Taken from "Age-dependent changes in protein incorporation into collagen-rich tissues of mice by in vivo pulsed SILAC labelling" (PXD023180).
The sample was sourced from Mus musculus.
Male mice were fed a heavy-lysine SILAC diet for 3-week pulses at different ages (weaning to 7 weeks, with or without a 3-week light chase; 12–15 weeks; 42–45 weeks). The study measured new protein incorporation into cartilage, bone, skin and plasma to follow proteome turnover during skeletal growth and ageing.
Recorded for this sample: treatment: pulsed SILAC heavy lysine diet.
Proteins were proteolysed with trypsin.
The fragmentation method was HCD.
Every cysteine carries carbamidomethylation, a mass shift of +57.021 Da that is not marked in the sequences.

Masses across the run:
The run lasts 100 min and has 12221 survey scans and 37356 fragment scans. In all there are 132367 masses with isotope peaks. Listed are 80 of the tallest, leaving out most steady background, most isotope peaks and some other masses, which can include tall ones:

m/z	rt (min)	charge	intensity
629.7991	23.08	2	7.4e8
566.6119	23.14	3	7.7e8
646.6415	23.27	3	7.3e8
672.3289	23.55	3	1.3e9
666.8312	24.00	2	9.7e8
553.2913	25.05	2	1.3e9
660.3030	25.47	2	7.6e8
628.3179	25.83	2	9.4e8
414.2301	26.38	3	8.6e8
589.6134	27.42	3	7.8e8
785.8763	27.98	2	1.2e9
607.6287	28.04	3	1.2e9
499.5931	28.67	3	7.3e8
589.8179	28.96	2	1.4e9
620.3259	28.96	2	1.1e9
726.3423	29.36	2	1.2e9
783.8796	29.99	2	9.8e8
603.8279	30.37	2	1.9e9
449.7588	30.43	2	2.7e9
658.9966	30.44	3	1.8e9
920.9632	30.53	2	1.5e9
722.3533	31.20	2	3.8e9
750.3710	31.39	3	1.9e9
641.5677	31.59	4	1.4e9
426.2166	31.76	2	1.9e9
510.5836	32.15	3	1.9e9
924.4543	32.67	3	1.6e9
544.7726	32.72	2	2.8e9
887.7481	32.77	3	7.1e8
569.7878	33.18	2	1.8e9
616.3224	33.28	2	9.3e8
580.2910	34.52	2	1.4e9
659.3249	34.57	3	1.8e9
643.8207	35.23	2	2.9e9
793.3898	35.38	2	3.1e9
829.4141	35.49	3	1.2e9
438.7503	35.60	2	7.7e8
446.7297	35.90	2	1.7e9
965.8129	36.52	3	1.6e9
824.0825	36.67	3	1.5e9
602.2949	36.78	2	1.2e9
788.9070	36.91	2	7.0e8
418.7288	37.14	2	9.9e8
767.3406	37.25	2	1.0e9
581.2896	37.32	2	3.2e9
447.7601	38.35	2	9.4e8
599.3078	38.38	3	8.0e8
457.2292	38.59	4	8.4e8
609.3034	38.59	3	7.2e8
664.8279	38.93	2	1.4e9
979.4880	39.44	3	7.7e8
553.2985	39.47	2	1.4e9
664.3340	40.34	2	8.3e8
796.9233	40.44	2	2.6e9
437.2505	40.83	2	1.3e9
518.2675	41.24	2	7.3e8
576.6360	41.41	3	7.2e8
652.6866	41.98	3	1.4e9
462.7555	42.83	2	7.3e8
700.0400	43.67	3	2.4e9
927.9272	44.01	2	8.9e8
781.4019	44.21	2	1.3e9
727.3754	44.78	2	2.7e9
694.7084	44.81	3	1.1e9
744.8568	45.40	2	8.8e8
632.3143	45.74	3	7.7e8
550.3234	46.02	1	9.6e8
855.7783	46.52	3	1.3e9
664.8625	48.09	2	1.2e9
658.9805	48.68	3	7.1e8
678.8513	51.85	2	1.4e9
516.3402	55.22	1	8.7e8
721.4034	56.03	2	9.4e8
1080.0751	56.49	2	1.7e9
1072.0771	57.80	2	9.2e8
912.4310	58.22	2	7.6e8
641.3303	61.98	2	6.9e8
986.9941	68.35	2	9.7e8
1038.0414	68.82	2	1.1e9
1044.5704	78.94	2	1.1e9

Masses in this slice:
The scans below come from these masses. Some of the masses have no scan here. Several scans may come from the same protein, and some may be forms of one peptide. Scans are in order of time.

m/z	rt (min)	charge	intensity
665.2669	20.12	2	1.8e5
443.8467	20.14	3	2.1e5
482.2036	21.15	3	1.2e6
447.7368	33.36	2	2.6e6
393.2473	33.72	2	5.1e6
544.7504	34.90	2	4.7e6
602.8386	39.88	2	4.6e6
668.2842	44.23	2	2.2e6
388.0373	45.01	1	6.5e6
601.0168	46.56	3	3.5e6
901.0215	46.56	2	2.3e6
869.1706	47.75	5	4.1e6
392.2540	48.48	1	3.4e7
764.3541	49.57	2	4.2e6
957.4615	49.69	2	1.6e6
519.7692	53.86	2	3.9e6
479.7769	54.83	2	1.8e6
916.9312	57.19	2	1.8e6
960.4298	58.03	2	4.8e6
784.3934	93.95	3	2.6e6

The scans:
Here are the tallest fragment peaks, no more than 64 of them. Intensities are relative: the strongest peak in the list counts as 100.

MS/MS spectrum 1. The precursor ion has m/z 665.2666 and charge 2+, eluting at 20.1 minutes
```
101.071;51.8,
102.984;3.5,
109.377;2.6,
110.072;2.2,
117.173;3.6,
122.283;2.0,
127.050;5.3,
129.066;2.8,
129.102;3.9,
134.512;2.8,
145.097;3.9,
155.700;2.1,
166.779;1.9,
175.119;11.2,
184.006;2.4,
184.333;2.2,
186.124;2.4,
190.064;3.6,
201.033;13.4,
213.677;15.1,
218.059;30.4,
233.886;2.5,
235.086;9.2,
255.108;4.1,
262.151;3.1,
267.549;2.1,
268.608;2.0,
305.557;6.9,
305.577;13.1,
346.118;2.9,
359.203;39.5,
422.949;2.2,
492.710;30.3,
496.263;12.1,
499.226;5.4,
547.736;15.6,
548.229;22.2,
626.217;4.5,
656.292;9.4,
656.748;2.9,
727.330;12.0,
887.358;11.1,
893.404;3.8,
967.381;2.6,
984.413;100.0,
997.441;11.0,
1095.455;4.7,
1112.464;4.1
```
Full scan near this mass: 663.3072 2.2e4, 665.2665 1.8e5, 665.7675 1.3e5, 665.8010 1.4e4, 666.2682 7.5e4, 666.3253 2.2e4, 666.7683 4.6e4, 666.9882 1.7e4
Ions assigned: 175.119 (y1), 262.151 (y2), 359.203 (y3), 496.263 (y4), 656.292 (y5), 727.330 (y6), 887.358 (y7), 984.413 (y8), 492.710 (y8^2), 1112.464 (y9), 218.059 (b2), 346.118 (b3), 967.381 (y8-NH3), 1095.455 (y9-NH3), 547.736 (y9-H2O^2), 548.229 (y9-NH3^2), 190.064 (a2), 656.748 (parent-NH3^2), 626.217 (PCACH internal), 101.071 (Q immonium), 110.072 (H immonium)
Best match: GCQPCACHPSR
Probability: 0.99
Source protein: Laminin subunit beta-2 (Lamb2, Q61292)

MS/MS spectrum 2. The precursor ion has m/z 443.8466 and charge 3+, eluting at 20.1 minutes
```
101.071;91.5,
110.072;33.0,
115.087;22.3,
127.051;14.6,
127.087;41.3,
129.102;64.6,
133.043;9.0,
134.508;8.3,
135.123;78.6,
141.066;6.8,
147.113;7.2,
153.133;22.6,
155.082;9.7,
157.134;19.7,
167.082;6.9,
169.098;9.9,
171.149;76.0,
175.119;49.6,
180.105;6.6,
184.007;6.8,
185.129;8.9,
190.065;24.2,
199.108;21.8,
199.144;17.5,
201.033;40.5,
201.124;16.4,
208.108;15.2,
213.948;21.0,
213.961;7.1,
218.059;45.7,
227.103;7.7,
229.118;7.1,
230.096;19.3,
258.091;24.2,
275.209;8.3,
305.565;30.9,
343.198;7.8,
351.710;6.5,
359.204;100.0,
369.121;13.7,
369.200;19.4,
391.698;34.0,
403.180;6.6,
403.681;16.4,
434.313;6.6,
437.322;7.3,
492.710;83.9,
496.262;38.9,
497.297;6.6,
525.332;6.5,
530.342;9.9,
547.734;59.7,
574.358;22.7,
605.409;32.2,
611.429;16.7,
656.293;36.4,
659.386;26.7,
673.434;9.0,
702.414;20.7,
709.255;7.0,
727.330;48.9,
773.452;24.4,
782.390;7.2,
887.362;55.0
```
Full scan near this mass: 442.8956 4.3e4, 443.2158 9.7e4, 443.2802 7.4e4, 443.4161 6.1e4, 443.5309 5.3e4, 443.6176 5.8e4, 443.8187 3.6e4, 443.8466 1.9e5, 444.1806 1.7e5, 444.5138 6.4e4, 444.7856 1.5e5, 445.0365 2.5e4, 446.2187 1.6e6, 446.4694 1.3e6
Same neutral mass as scan 1, in a different charge state and at about the same time. Recurring here: scan 1's b2, y1, y3, y4, y5, y6, y7 and y8^2.
Ions assigned: 175.119 (y1), 359.204 (y3), 180.105 (y3^2), 496.262 (y4), 656.293 (y5), 727.330 (y6), 887.362 (y7), 492.710 (y8^2), 218.059 (b2), 547.734 (y9-H2O^2), 190.065 (a2), 101.071 (Q immonium), 110.072 (H immonium), 133.043 (C(cam) immonium)
Best match: GCQPCACHPSR
Probability: 0.99
Source protein: Laminin subunit beta-2 (Lamb2, Q61292)

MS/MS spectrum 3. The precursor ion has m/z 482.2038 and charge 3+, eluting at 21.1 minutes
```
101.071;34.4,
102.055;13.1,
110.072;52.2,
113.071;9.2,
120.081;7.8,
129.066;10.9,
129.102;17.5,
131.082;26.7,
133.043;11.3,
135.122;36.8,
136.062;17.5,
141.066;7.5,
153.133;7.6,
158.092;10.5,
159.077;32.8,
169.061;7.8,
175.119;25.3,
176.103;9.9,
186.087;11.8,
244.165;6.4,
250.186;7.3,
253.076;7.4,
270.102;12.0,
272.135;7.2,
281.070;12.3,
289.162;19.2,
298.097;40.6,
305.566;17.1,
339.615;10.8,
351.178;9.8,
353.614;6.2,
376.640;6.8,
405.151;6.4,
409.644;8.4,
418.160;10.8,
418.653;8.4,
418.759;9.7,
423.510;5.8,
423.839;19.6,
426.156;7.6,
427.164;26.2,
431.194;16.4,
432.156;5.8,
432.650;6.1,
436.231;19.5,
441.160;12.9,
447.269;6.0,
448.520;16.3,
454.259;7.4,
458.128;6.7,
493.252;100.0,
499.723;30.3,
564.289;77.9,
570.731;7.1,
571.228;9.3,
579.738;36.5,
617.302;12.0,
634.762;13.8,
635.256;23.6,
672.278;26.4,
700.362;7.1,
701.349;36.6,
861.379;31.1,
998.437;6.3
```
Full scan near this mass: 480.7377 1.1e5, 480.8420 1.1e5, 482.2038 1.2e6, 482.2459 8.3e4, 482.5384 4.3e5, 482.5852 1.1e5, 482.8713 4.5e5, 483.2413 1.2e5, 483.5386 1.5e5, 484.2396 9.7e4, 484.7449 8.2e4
Ions assigned: 175.119 (y1), 289.162 (y3), 436.231 (y4), 493.252 (y5), 564.289 (y6), 701.349 (y7), 351.178 (y7^2), 861.379 (y8), 431.194 (y8^2), 998.437 (y9), 499.723 (y9^2), 579.738 (y10^2), 672.278 (y12^2), 448.520 (y12^3), 159.077 (b2), 441.160 (b7^2), 158.092 (y1-NH3), 272.135 (y3-NH3), 571.228 (y10-NH3^2), 635.256 (y11-NH3^2), 141.066 (b2-H2O), 432.156 (b7-H2O^2), 432.650 (b7-NH3^2), 131.082 (a2), 129.066 (AG internal), 186.087 (GQ internal), 270.102 (CH-CO internal), 298.097 (CH internal), 426.156 (QCH internal), 458.128 (CHC internal), 101.071 (Q immonium), 110.072 (H immonium), 120.081 (F immonium), 133.043 (C(cam) immonium)
Best match: TGQCHCHAGFGGR
Probability: 0.99
Source protein: Laminin subunit beta-2 (Lamb2, Q61292)

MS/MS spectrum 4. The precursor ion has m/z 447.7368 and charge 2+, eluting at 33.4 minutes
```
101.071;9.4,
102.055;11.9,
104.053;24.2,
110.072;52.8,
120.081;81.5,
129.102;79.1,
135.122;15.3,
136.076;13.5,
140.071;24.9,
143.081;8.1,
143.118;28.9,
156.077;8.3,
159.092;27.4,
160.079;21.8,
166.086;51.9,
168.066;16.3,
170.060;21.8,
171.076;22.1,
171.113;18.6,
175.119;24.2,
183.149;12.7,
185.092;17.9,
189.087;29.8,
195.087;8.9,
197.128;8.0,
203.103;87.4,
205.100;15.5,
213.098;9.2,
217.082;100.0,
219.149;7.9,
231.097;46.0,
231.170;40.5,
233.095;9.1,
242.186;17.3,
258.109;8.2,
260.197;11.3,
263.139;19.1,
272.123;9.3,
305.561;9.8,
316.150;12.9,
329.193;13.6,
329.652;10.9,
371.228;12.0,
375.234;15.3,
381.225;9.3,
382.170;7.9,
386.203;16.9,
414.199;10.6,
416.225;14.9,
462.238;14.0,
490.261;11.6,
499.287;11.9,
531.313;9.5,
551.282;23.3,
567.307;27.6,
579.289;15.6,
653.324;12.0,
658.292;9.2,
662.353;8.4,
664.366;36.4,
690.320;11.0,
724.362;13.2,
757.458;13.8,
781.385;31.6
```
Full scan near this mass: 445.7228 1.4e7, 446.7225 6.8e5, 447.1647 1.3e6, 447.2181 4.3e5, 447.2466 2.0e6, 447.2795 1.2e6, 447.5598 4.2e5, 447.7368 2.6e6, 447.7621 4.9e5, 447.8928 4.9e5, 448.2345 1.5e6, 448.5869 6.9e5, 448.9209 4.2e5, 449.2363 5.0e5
Ions assigned: 175.119 (y1), 375.234 (y3), 490.261 (y4), 653.324 (y5), 724.362 (y6), 781.385 (y7), 171.113 (b2), 143.118 (a2), 136.076 (Y immonium)
Best match: LGAYDSIR
Probability: 0.90
Source protein: Laminin subunit beta-2 (Lamb2, Q61292)

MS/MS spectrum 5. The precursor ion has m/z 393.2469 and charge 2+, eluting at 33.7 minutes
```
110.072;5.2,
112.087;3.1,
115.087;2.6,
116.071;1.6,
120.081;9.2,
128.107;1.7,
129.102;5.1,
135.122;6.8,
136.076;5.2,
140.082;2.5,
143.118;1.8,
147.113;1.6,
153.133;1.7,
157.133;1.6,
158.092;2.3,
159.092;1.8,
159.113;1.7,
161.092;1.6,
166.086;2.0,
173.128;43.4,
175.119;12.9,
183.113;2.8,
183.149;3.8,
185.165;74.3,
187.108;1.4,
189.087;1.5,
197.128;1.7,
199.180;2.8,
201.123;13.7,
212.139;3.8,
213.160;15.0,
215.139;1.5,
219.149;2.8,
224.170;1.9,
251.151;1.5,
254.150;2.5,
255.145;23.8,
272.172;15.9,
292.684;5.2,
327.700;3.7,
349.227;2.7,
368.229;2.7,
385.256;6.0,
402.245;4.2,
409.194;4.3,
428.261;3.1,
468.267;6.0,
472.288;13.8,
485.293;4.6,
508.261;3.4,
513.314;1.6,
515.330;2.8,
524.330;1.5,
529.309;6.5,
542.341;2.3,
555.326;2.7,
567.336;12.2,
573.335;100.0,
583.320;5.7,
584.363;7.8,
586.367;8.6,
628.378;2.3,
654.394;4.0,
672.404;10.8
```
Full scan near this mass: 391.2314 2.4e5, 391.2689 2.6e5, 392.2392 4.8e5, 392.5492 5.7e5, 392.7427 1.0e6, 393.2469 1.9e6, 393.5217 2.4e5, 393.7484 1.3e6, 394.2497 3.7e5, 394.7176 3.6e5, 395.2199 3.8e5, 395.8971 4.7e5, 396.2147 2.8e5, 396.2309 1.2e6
Ions assigned: 175.119 (y1), 272.172 (y2), 385.256 (y3), 472.288 (y4), 573.335 (y5), 672.404 (y6), 213.160 (b2), 158.092 (y1-NH3), 255.145 (y2-NH3), 368.229 (y3-NH3), 555.326 (y5-H2O), 654.394 (y6-H2O), 327.700 (y6-H2O^2), 185.165 (a2), 161.092 (TS-CO internal), 173.128 (VT-CO internal), 183.113 (VT-H2O internal), 189.087 (TS internal), 201.123 (VT internal), 112.087 (R-NH3 immonium)
Best match: LVTSLPR
Probability: 0.99
Source protein: Laminin subunit beta-2 (Lamb2, Q61292)

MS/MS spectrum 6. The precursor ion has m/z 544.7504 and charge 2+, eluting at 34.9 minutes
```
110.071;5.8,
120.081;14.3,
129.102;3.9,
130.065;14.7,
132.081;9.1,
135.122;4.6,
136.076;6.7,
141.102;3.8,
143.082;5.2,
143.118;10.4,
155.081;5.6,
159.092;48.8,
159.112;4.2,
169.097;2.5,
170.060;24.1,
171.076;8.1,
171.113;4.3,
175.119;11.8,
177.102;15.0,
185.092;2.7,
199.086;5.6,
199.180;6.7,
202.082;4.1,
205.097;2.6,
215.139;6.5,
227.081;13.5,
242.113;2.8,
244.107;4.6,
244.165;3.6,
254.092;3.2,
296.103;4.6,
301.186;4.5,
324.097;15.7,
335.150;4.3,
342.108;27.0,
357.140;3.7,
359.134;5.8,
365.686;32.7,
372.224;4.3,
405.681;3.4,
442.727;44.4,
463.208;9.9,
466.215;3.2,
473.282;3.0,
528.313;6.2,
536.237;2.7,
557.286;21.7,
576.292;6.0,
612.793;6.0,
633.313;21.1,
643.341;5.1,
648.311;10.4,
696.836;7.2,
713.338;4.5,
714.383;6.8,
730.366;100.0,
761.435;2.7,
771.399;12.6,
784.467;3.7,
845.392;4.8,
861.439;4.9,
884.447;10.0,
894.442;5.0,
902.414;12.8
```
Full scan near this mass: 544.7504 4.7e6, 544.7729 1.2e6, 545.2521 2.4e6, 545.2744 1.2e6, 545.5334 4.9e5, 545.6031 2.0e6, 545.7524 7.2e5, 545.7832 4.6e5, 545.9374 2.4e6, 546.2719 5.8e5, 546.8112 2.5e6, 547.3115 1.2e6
Ions assigned: 175.119 (y1), 335.150 (y2), 463.208 (y3), 576.292 (y4), 633.313 (y5), 730.366 (y6), 365.686 (y6^2), 845.392 (y7), 902.414 (y8), 244.107 (b2), 359.134 (b3), 713.338 (y6-NH3), 536.237 (parent-NH3^2), 159.092 (W immonium)
Best match: WGDPGLQCR
Probability: 0.99
Source protein: Laminin subunit beta-2 (Lamb2, Q61292)

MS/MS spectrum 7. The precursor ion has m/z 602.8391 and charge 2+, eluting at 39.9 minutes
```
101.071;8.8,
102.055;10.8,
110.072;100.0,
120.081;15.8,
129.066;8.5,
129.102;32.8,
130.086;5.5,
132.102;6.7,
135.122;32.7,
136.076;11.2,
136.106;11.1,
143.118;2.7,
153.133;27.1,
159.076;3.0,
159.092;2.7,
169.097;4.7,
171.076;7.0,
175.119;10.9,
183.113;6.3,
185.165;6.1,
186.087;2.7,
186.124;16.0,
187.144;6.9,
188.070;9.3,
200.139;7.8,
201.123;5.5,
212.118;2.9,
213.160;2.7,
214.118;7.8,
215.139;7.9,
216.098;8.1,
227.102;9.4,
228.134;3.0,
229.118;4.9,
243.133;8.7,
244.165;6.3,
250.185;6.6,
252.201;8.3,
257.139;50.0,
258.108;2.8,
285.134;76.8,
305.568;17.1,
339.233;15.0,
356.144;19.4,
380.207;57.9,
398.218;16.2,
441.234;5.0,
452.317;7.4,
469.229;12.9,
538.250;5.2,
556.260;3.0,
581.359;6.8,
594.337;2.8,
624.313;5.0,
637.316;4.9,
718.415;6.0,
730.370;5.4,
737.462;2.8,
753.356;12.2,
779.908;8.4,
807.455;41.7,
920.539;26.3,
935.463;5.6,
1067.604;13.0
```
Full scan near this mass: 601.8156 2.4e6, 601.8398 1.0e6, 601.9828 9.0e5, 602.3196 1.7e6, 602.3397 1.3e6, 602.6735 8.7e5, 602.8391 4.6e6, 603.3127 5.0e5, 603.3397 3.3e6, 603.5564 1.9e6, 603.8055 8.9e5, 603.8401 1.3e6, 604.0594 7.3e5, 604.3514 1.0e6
Ions assigned: 153.133 (y1), 252.201 (y2), 339.233 (y3), 452.317 (y4), 581.359 (y5), 807.455 (y7), 920.539 (y8), 1067.604 (y9), 285.134 (b2), 398.218 (b3), 624.313 (b5), 753.356 (b6), 135.122 (y1-H2O), 136.106 (y1-NH3), 380.207 (b3-H2O), 935.463 (b8-H2O), 257.139 (a2), 183.113 (IS-H2O internal), 201.123 (IS internal), 215.139 (EI-CO internal), 227.102 (PE internal), 243.133 (EI internal), 356.144 (PEE internal), 469.229 (LPEE internal), 556.260 (PEEIS internal), 102.055 (E immonium), 110.072 (H immonium), 120.081 (F immonium)
Best match: HFLPEEISVK[Label:13C(6)]
Probability: 0.99
Source protein: Heat shock protein beta-6 (Hspb6, Q5EBG6)

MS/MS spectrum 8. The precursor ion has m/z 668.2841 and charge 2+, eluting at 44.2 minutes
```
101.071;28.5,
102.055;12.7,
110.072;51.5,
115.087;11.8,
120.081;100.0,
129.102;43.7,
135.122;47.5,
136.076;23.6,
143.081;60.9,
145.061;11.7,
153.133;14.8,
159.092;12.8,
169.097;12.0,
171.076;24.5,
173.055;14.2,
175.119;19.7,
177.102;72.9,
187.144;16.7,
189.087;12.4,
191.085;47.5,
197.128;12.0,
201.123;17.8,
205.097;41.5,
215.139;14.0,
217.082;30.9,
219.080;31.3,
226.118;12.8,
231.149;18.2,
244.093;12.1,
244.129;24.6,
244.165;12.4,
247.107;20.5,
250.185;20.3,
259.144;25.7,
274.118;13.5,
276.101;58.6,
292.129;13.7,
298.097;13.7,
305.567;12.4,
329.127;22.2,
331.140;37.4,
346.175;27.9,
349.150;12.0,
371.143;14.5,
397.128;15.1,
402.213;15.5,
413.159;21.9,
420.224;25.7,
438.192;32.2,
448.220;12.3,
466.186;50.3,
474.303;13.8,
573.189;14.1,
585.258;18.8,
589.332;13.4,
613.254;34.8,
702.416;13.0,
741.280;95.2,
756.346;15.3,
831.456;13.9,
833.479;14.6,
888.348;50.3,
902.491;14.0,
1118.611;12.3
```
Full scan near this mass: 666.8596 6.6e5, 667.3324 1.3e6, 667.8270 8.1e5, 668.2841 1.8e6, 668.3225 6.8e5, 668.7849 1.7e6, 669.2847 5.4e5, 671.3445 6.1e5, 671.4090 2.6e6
Ions assigned: 276.101 (y2), 413.159 (y3), 573.189 (y4), 741.280 (y6), 371.143 (y6^2), 888.348 (y7), 205.097 (b2), 292.129 (b3), 349.150 (b4), 448.220 (b5), 274.118 (b3-H2O), 331.140 (b4-H2O), 177.102 (a2), 420.224 (a5), 226.118 (SGV-H2O internal), 244.129 (SGV internal), 329.127 (PAC internal), 466.186 (PACH internal), 110.072 (H immonium), 120.081 (F immonium)
Best match: GFSGVFPACHPC
Probability: 0.99
Source protein: Laminin subunit beta-2 (Lamb2, Q61292)

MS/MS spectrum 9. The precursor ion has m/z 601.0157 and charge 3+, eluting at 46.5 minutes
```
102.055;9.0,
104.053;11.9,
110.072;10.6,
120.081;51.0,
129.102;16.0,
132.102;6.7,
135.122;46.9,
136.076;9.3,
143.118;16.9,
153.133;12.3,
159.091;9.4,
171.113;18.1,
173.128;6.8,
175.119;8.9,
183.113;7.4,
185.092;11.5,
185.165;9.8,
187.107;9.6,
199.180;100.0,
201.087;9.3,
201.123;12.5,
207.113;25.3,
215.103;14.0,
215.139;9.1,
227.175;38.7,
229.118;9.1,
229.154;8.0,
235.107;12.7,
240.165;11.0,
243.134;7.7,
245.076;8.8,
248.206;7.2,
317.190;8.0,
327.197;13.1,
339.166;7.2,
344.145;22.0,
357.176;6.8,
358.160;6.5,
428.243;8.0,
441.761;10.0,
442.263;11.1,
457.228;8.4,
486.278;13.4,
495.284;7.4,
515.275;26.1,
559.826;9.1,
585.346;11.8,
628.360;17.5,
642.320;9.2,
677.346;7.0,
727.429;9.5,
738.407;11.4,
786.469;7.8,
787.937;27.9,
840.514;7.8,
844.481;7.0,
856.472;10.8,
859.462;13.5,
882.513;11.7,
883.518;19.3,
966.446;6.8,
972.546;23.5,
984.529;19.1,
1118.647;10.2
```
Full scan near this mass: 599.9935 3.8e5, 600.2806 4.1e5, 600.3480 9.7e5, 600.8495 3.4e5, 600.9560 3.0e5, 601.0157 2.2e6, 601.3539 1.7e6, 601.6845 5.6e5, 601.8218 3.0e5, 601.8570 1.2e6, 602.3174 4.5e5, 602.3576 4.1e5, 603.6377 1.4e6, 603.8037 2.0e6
Ions assigned: 153.133 (y1), 240.165 (y2), 327.197 (y3), 428.243 (y4), 515.275 (y5), 628.360 (y6), 727.429 (y7), 856.472 (y8), 984.529 (y9), 1118.647 (y10), 559.826 (y10^2), 738.407 (y13^2), 787.937 (y14^2), 844.481 (y15^2), 227.175 (b2), 135.122 (y1-H2O), 199.180 (a2), 339.166 (QEV-H2O internal), 344.145 (VDE internal), 357.176 (QEV internal), 358.160 (DEL internal), 457.228 (IVDE internal), 102.055 (E immonium)
Best match: IIVDELK[Label:13C(6)]QEVISTSSK[Label:13C(6)]
Probability: 0.99
Source protein: Small ribosomal subunit protein RACK1 (Rack1, P68040)

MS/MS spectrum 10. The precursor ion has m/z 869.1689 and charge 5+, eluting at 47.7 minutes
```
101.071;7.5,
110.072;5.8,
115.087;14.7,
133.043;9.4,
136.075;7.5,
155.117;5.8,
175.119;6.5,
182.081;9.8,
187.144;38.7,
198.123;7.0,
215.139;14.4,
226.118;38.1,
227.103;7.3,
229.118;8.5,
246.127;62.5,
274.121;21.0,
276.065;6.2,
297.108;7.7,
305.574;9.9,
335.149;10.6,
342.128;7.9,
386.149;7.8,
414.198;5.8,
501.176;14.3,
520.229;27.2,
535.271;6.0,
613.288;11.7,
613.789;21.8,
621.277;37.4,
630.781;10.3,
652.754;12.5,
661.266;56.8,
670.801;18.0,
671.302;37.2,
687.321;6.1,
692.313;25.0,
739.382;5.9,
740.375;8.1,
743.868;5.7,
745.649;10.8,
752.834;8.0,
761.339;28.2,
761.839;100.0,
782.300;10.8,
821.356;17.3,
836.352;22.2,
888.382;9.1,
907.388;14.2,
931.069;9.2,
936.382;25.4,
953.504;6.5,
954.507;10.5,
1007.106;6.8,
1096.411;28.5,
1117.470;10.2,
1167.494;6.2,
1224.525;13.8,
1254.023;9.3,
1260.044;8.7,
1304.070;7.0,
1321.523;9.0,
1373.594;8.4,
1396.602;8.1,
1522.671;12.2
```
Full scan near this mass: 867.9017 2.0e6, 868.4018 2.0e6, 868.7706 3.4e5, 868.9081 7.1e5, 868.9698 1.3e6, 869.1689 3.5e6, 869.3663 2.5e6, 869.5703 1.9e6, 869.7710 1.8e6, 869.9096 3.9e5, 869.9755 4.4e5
Ions assigned: 175.119 (y1), 335.149 (y2), 520.229 (y4), 621.277 (y5), 692.313 (y6), 821.356 (y7), 936.382 (y8), 1096.411 (y9), 1321.523 (y11), 661.266 (y11^2), 274.121 (b2), 630.781 (b11^2), 687.321 (b12^2), 743.868 (b13^2), 1254.023 (b21^2), 836.352 (b21^3), 888.382 (b23^3), 907.388 (b24^3), 931.069 (b25^3), 1007.106 (b27^3), 652.754 (y11-NH3^2), 133.043 (a1), 246.127 (a2), 198.123 (PQ-CO internal), 226.118 (PQ internal), 229.118 (DL internal), 276.065 (CD internal), 386.149 (PQC internal), 501.176 (DPQC internal), 101.071 (Q immonium), 110.072 (H immonium)
Best match: CLPGHWGLSHDLLGCRPCDCDVGGALDPQCDEATGQCR via the M+2 peak
Probability: 0.90
Source protein: Laminin subunit beta-2 (Lamb2, Q61292)

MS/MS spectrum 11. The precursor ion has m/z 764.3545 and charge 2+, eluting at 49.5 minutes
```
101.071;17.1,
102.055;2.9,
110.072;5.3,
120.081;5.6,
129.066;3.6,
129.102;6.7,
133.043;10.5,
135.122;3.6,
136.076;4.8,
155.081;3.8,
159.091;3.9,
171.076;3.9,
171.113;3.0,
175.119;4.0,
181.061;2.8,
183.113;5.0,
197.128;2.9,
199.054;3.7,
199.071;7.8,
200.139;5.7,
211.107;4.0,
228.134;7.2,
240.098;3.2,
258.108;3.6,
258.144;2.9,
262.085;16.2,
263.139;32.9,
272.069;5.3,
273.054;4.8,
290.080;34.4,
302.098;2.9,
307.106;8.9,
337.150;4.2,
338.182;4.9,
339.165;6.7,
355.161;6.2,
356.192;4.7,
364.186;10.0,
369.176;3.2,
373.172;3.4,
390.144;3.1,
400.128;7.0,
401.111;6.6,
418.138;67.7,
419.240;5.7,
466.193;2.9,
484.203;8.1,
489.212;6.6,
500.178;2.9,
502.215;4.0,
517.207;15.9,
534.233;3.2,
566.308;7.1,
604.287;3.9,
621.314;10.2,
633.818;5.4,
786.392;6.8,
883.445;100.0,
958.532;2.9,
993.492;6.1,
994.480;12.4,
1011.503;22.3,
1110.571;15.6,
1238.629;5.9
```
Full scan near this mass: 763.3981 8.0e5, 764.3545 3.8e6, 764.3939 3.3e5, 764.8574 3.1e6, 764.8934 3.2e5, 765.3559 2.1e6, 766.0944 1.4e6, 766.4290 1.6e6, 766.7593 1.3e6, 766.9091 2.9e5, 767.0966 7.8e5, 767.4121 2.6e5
Ions assigned: 263.139 (y2), 419.240 (y3), 566.308 (y4), 786.392 (y6), 883.445 (y7), 1011.503 (y8), 1110.571 (y9), 1238.629 (y10), 290.080 (b2), 418.138 (b3), 517.207 (b4), 994.480 (y8-NH3), 272.069 (b2-H2O), 400.128 (b3-H2O), 401.111 (b3-NH3), 500.178 (b4-NH3), 133.043 (a1), 262.085 (a2), 390.144 (a3), 489.212 (a4), 155.081 (PG internal), 200.139 (QV-CO internal), 228.134 (QV internal), 240.098 (EQ-H2O internal), 258.108 (EQ internal), 356.192 (QVQ internal), 621.314 (PGYFR internal), 101.071 (Q immonium), 102.055 (E immonium), 120.081 (F immonium), 136.076 (Y immonium)
Best match: CEQVQPGYFRPF
Probability: 0.99
Source protein: Laminin subunit beta-2 (Lamb2, Q61292)

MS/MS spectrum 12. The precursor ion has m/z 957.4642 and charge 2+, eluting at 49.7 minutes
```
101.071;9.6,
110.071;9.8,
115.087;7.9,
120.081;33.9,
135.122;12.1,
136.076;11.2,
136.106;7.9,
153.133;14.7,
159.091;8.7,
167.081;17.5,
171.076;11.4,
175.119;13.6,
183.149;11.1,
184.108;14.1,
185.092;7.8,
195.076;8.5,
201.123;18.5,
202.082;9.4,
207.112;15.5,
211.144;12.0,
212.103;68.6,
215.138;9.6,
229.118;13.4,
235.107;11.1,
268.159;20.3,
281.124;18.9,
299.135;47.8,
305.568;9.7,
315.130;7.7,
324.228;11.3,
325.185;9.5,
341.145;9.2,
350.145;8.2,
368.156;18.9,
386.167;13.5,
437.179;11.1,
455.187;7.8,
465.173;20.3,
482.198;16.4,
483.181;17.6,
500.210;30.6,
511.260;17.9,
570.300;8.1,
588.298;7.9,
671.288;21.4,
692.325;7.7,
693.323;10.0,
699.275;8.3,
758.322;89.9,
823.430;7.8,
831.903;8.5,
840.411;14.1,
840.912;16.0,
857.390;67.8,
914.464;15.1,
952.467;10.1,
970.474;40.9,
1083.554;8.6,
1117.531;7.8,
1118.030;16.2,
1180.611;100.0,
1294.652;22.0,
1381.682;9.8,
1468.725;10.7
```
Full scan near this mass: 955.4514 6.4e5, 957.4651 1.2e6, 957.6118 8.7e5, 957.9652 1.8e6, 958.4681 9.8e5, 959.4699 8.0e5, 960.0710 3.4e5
Ions assigned: 153.133 (y1), 268.159 (y2), 511.260 (y4), 671.288 (y5), 758.322 (y6), 857.390 (y7), 970.474 (y8), 1083.554 (y9), 1180.611 (y10), 1294.652 (y11), 1381.682 (y12), 1468.725 (y13), 840.411 (y15^2), 235.107 (b2), 135.122 (y1-H2O), 136.106 (y1-NH3), 952.467 (y8-H2O), 831.903 (y15-NH3^2), 207.112 (a2), 167.081 (SP-H2O internal), 183.149 (PI-CO internal), 184.108 (PN-CO internal), 185.092 (SP internal), 202.082 (NS internal), 211.144 (PI internal), 212.103 (PN internal), 281.124 (SPN-H2O internal), 299.135 (SPN internal), 324.228 (PII internal), 325.185 (NPI internal), 386.167 (SPNS internal), 500.210 (PNSSN internal), 120.081 (F immonium), 159.091 (W immonium), 840.912 (y15^2 iso1)
Best match: FSPNSSNPIIVSCGWDK[Label:13C(6)]
Probability: 0.99
Source protein: Small ribosomal subunit protein RACK1 (Rack1, P68040)

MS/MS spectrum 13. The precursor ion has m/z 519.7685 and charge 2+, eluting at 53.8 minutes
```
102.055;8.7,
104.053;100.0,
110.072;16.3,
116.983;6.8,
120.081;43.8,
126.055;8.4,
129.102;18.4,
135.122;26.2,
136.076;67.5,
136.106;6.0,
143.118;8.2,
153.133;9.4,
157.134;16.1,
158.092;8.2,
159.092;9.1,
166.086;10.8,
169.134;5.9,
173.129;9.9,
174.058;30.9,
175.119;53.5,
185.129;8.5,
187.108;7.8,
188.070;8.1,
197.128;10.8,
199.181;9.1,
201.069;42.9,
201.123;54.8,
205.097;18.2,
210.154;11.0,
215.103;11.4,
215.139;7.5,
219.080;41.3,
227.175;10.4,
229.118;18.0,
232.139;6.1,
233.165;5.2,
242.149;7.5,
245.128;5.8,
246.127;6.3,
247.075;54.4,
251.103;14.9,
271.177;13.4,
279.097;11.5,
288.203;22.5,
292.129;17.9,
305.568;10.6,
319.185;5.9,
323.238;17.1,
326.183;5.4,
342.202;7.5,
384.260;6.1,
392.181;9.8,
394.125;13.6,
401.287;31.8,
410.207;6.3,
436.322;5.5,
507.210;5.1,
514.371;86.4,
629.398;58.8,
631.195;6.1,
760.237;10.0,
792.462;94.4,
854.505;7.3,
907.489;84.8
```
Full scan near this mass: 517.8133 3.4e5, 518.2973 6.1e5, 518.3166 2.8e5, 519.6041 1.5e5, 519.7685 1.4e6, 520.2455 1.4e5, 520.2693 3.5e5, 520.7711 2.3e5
Ions assigned: 175.119 (y1), 288.203 (y2), 401.287 (y3), 514.371 (y4), 629.398 (y5), 792.462 (y6), 907.489 (y7), 247.075 (b2), 158.092 (y1-NH3), 271.177 (y2-NH3), 384.260 (y3-NH3), 219.080 (a2), 199.181 (LL-CO internal), 201.123 (DL-CO internal), 227.175 (LL internal), 229.118 (DL internal), 251.103 (DY-CO internal), 279.097 (DY internal), 342.202 (DLL internal), 392.181 (YDL internal), 394.125 (DYD internal), 507.210 (DYDL internal), 104.053 (M immonium), 136.076 (Y immonium)
Best match: MDYDLLLR
Probability: 0.99
Source protein: Laminin subunit beta-2 (Lamb2, Q61292)

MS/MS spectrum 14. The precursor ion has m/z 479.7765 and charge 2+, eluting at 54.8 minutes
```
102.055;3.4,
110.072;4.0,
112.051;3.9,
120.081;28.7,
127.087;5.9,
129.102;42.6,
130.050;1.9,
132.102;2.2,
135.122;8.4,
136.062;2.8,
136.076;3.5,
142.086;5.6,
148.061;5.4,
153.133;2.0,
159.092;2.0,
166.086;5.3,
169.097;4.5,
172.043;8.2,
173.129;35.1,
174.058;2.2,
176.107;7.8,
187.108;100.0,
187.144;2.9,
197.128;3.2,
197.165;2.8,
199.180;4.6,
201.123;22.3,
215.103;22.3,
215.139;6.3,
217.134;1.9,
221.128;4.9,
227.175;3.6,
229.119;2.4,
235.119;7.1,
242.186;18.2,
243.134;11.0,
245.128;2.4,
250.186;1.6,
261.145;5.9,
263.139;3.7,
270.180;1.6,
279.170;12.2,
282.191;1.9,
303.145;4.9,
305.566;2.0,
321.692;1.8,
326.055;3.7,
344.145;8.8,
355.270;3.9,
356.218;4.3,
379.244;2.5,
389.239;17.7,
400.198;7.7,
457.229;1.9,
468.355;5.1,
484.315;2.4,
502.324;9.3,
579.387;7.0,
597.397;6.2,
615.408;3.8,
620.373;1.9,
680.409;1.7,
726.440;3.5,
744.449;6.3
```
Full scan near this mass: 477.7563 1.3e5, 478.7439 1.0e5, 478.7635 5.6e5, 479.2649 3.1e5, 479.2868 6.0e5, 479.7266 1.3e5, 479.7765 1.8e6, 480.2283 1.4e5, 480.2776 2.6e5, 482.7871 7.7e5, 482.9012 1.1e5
Ions assigned: 148.061 (y1), 261.145 (y2), 389.239 (y3), 502.324 (y4), 615.408 (y5), 744.449 (y6), 215.103 (b2), 344.145 (b3), 457.229 (b4), 130.050 (y1-H2O), 243.134 (y2-H2O), 484.315 (y4-H2O), 597.397 (y5-H2O), 726.440 (y6-H2O), 187.108 (a2), 355.270 (LLK internal), 356.218 (ELL internal), 468.355 (LLKL internal), 102.055 (E immonium)
Best match: DVELLKLE
Probability: 0.99
Source protein: Peptidyl-prolyl cis-trans isomerase FKBP1A (Fkbp1a, P26883)

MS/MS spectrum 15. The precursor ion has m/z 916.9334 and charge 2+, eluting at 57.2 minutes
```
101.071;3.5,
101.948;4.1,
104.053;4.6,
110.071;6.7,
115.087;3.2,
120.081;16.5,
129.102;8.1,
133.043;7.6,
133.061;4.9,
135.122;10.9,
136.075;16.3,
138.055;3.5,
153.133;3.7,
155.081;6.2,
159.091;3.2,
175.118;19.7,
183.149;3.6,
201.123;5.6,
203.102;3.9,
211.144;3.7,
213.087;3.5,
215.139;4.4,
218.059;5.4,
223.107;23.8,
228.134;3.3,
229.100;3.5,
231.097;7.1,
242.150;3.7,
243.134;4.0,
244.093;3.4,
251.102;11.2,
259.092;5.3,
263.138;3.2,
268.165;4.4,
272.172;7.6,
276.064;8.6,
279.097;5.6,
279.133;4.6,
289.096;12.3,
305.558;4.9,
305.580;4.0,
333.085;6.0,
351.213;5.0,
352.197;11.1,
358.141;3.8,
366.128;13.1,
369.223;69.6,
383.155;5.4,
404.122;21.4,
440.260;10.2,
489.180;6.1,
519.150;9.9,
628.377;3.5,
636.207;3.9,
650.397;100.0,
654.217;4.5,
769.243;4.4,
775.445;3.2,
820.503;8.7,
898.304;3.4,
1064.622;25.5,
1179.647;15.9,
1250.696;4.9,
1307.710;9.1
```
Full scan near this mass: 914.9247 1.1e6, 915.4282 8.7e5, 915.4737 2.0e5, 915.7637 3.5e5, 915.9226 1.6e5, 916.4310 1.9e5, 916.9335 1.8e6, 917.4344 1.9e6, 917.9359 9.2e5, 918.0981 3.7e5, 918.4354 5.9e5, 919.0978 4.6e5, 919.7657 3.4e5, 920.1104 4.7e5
Ions assigned: 175.118 (y1), 272.172 (y2), 369.223 (y3), 440.260 (y4), 650.397 (y6), 820.503 (y8), 1064.622 (y10), 1179.647 (y11), 1250.696 (y12), 1307.710 (y13), 251.102 (b2), 366.128 (b3), 654.217 (b6), 769.243 (b7), 351.213 (y3-H2O), 352.197 (y3-NH3), 636.207 (b6-H2O), 898.304 (b8-H2O), 223.107 (a2), 155.081 (PG internal), 183.149 (IP-CO internal), 211.144 (IP internal), 218.059 (CG internal), 244.093 (GAD internal), 268.165 (PGI internal), 276.064 (DC internal), 279.097 (YD internal), 289.096 (CGA internal), 333.085 (DCG internal), 404.122 (DCGA internal), 120.081 (F immonium), 133.043 (C(cam) immonium), 136.075 (Y immonium)
Best match: SYDCGADFPGIPLAPPR
Probability: 0.99
Source protein: Laminin subunit beta-2 (Lamb2, Q61292)

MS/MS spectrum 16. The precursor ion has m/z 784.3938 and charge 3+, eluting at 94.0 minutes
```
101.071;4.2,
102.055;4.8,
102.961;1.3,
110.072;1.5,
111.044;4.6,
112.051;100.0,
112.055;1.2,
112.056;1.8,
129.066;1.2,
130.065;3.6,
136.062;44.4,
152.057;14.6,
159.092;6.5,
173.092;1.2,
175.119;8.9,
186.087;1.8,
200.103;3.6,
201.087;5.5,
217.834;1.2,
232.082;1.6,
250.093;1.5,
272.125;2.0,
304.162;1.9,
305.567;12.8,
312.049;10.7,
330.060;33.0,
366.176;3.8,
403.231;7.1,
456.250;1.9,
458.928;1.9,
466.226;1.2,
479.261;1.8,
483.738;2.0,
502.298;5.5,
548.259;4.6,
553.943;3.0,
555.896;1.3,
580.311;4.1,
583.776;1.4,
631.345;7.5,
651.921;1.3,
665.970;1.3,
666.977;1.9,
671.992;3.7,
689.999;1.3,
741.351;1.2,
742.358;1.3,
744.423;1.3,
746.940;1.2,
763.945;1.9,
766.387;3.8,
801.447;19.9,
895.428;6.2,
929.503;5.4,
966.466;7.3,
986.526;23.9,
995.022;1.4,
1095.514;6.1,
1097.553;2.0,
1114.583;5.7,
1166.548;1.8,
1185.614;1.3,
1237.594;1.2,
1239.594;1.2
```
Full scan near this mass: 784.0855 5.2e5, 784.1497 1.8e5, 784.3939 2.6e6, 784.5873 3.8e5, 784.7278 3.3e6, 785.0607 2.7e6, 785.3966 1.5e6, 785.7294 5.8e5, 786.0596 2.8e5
Ions assigned: 175.119 (y1), 304.162 (y2), 403.231 (y3), 502.298 (y4), 631.345 (y5), 744.423 (y6), 801.447 (y7), 929.503 (y8), 986.526 (y9), 1114.583 (y10), 1185.614 (y11), 366.176 (b3), 479.261 (b4), 580.311 (b5), 766.387 (b6), 895.428 (b7), 966.466 (b8), 483.738 (b8^2), 1095.514 (b9), 548.259 (b9^2), 1166.548 (b10), 583.776 (b10^2), 1237.594 (b11), 456.250 (y8-H2O^2), 1097.553 (y10-NH3), 272.125 (AEA internal), 101.071 (Q immonium), 102.055 (E immonium), 110.072 (H immonium), 159.092 (W immonium)
Best match: LDHLTWEAEAAQGQGLEVVER
Probability: 0.99
Source protein: Laminin subunit beta-2 (Lamb2, Q61292)

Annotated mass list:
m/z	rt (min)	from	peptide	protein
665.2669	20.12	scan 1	GCQPCACHPSR	Lamb2
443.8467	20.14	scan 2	GCQPCACHPSR	Lamb2
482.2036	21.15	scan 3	TGQCHCHAGFGGR	Lamb2
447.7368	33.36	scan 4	LGAYDSIR	Lamb2
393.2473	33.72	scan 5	LVTSLPR	Lamb2
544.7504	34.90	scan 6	WGDPGLQCR	Lamb2
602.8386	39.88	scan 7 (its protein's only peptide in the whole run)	HFLPEEISVK[Label:13C(6)]	Hspb6 (rests on one peptide)
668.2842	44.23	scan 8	GFSGVFPACHPC	Lamb2
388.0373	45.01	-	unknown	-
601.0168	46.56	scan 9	IIVDELK[Label:13C(6)]QEVISTSSK[Label:13C(6)]	Rack1
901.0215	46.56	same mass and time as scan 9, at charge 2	IIVDELK[Label:13C(6)]QEVISTSSK[Label:13C(6)]	Rack1
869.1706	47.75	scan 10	CLPGHWGLSHDLLGCRPCDCDVGGALDPQCDEATGQCR via the M+2 peak	Lamb2
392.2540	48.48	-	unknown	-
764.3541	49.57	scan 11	CEQVQPGYFRPF	Lamb2
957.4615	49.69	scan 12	FSPNSSNPIIVSCGWDK[Label:13C(6)]	Rack1
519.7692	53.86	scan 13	MDYDLLLR	Lamb2
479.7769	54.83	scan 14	DVELLKLE	Fkbp1a
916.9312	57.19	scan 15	SYDCGADFPGIPLAPPR	Lamb2
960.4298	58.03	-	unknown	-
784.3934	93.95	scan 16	LDHLTWEAEAAQGQGLEVVER	Lamb2

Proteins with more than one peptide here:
- Scans 1, 2, 3, 4, 5, 6, 8, 10, 11, 13, 15 and 16: 11 peptides of Laminin subunit beta-2 (Lamb2, Q61292). These scans cover residues 182-198, 508-545, 555-587, 614-620, 622-629, 1092-1102, 1112-1124, 1134-1142, 1180-1191 and 1328-1335 of its 1799 residues.
- Scans 9 and 12: 2 peptides of Small ribosomal subunit protein RACK1 (Rack1, P68040). These scans cover residues 156-172 and 265-280 of its 317 residues.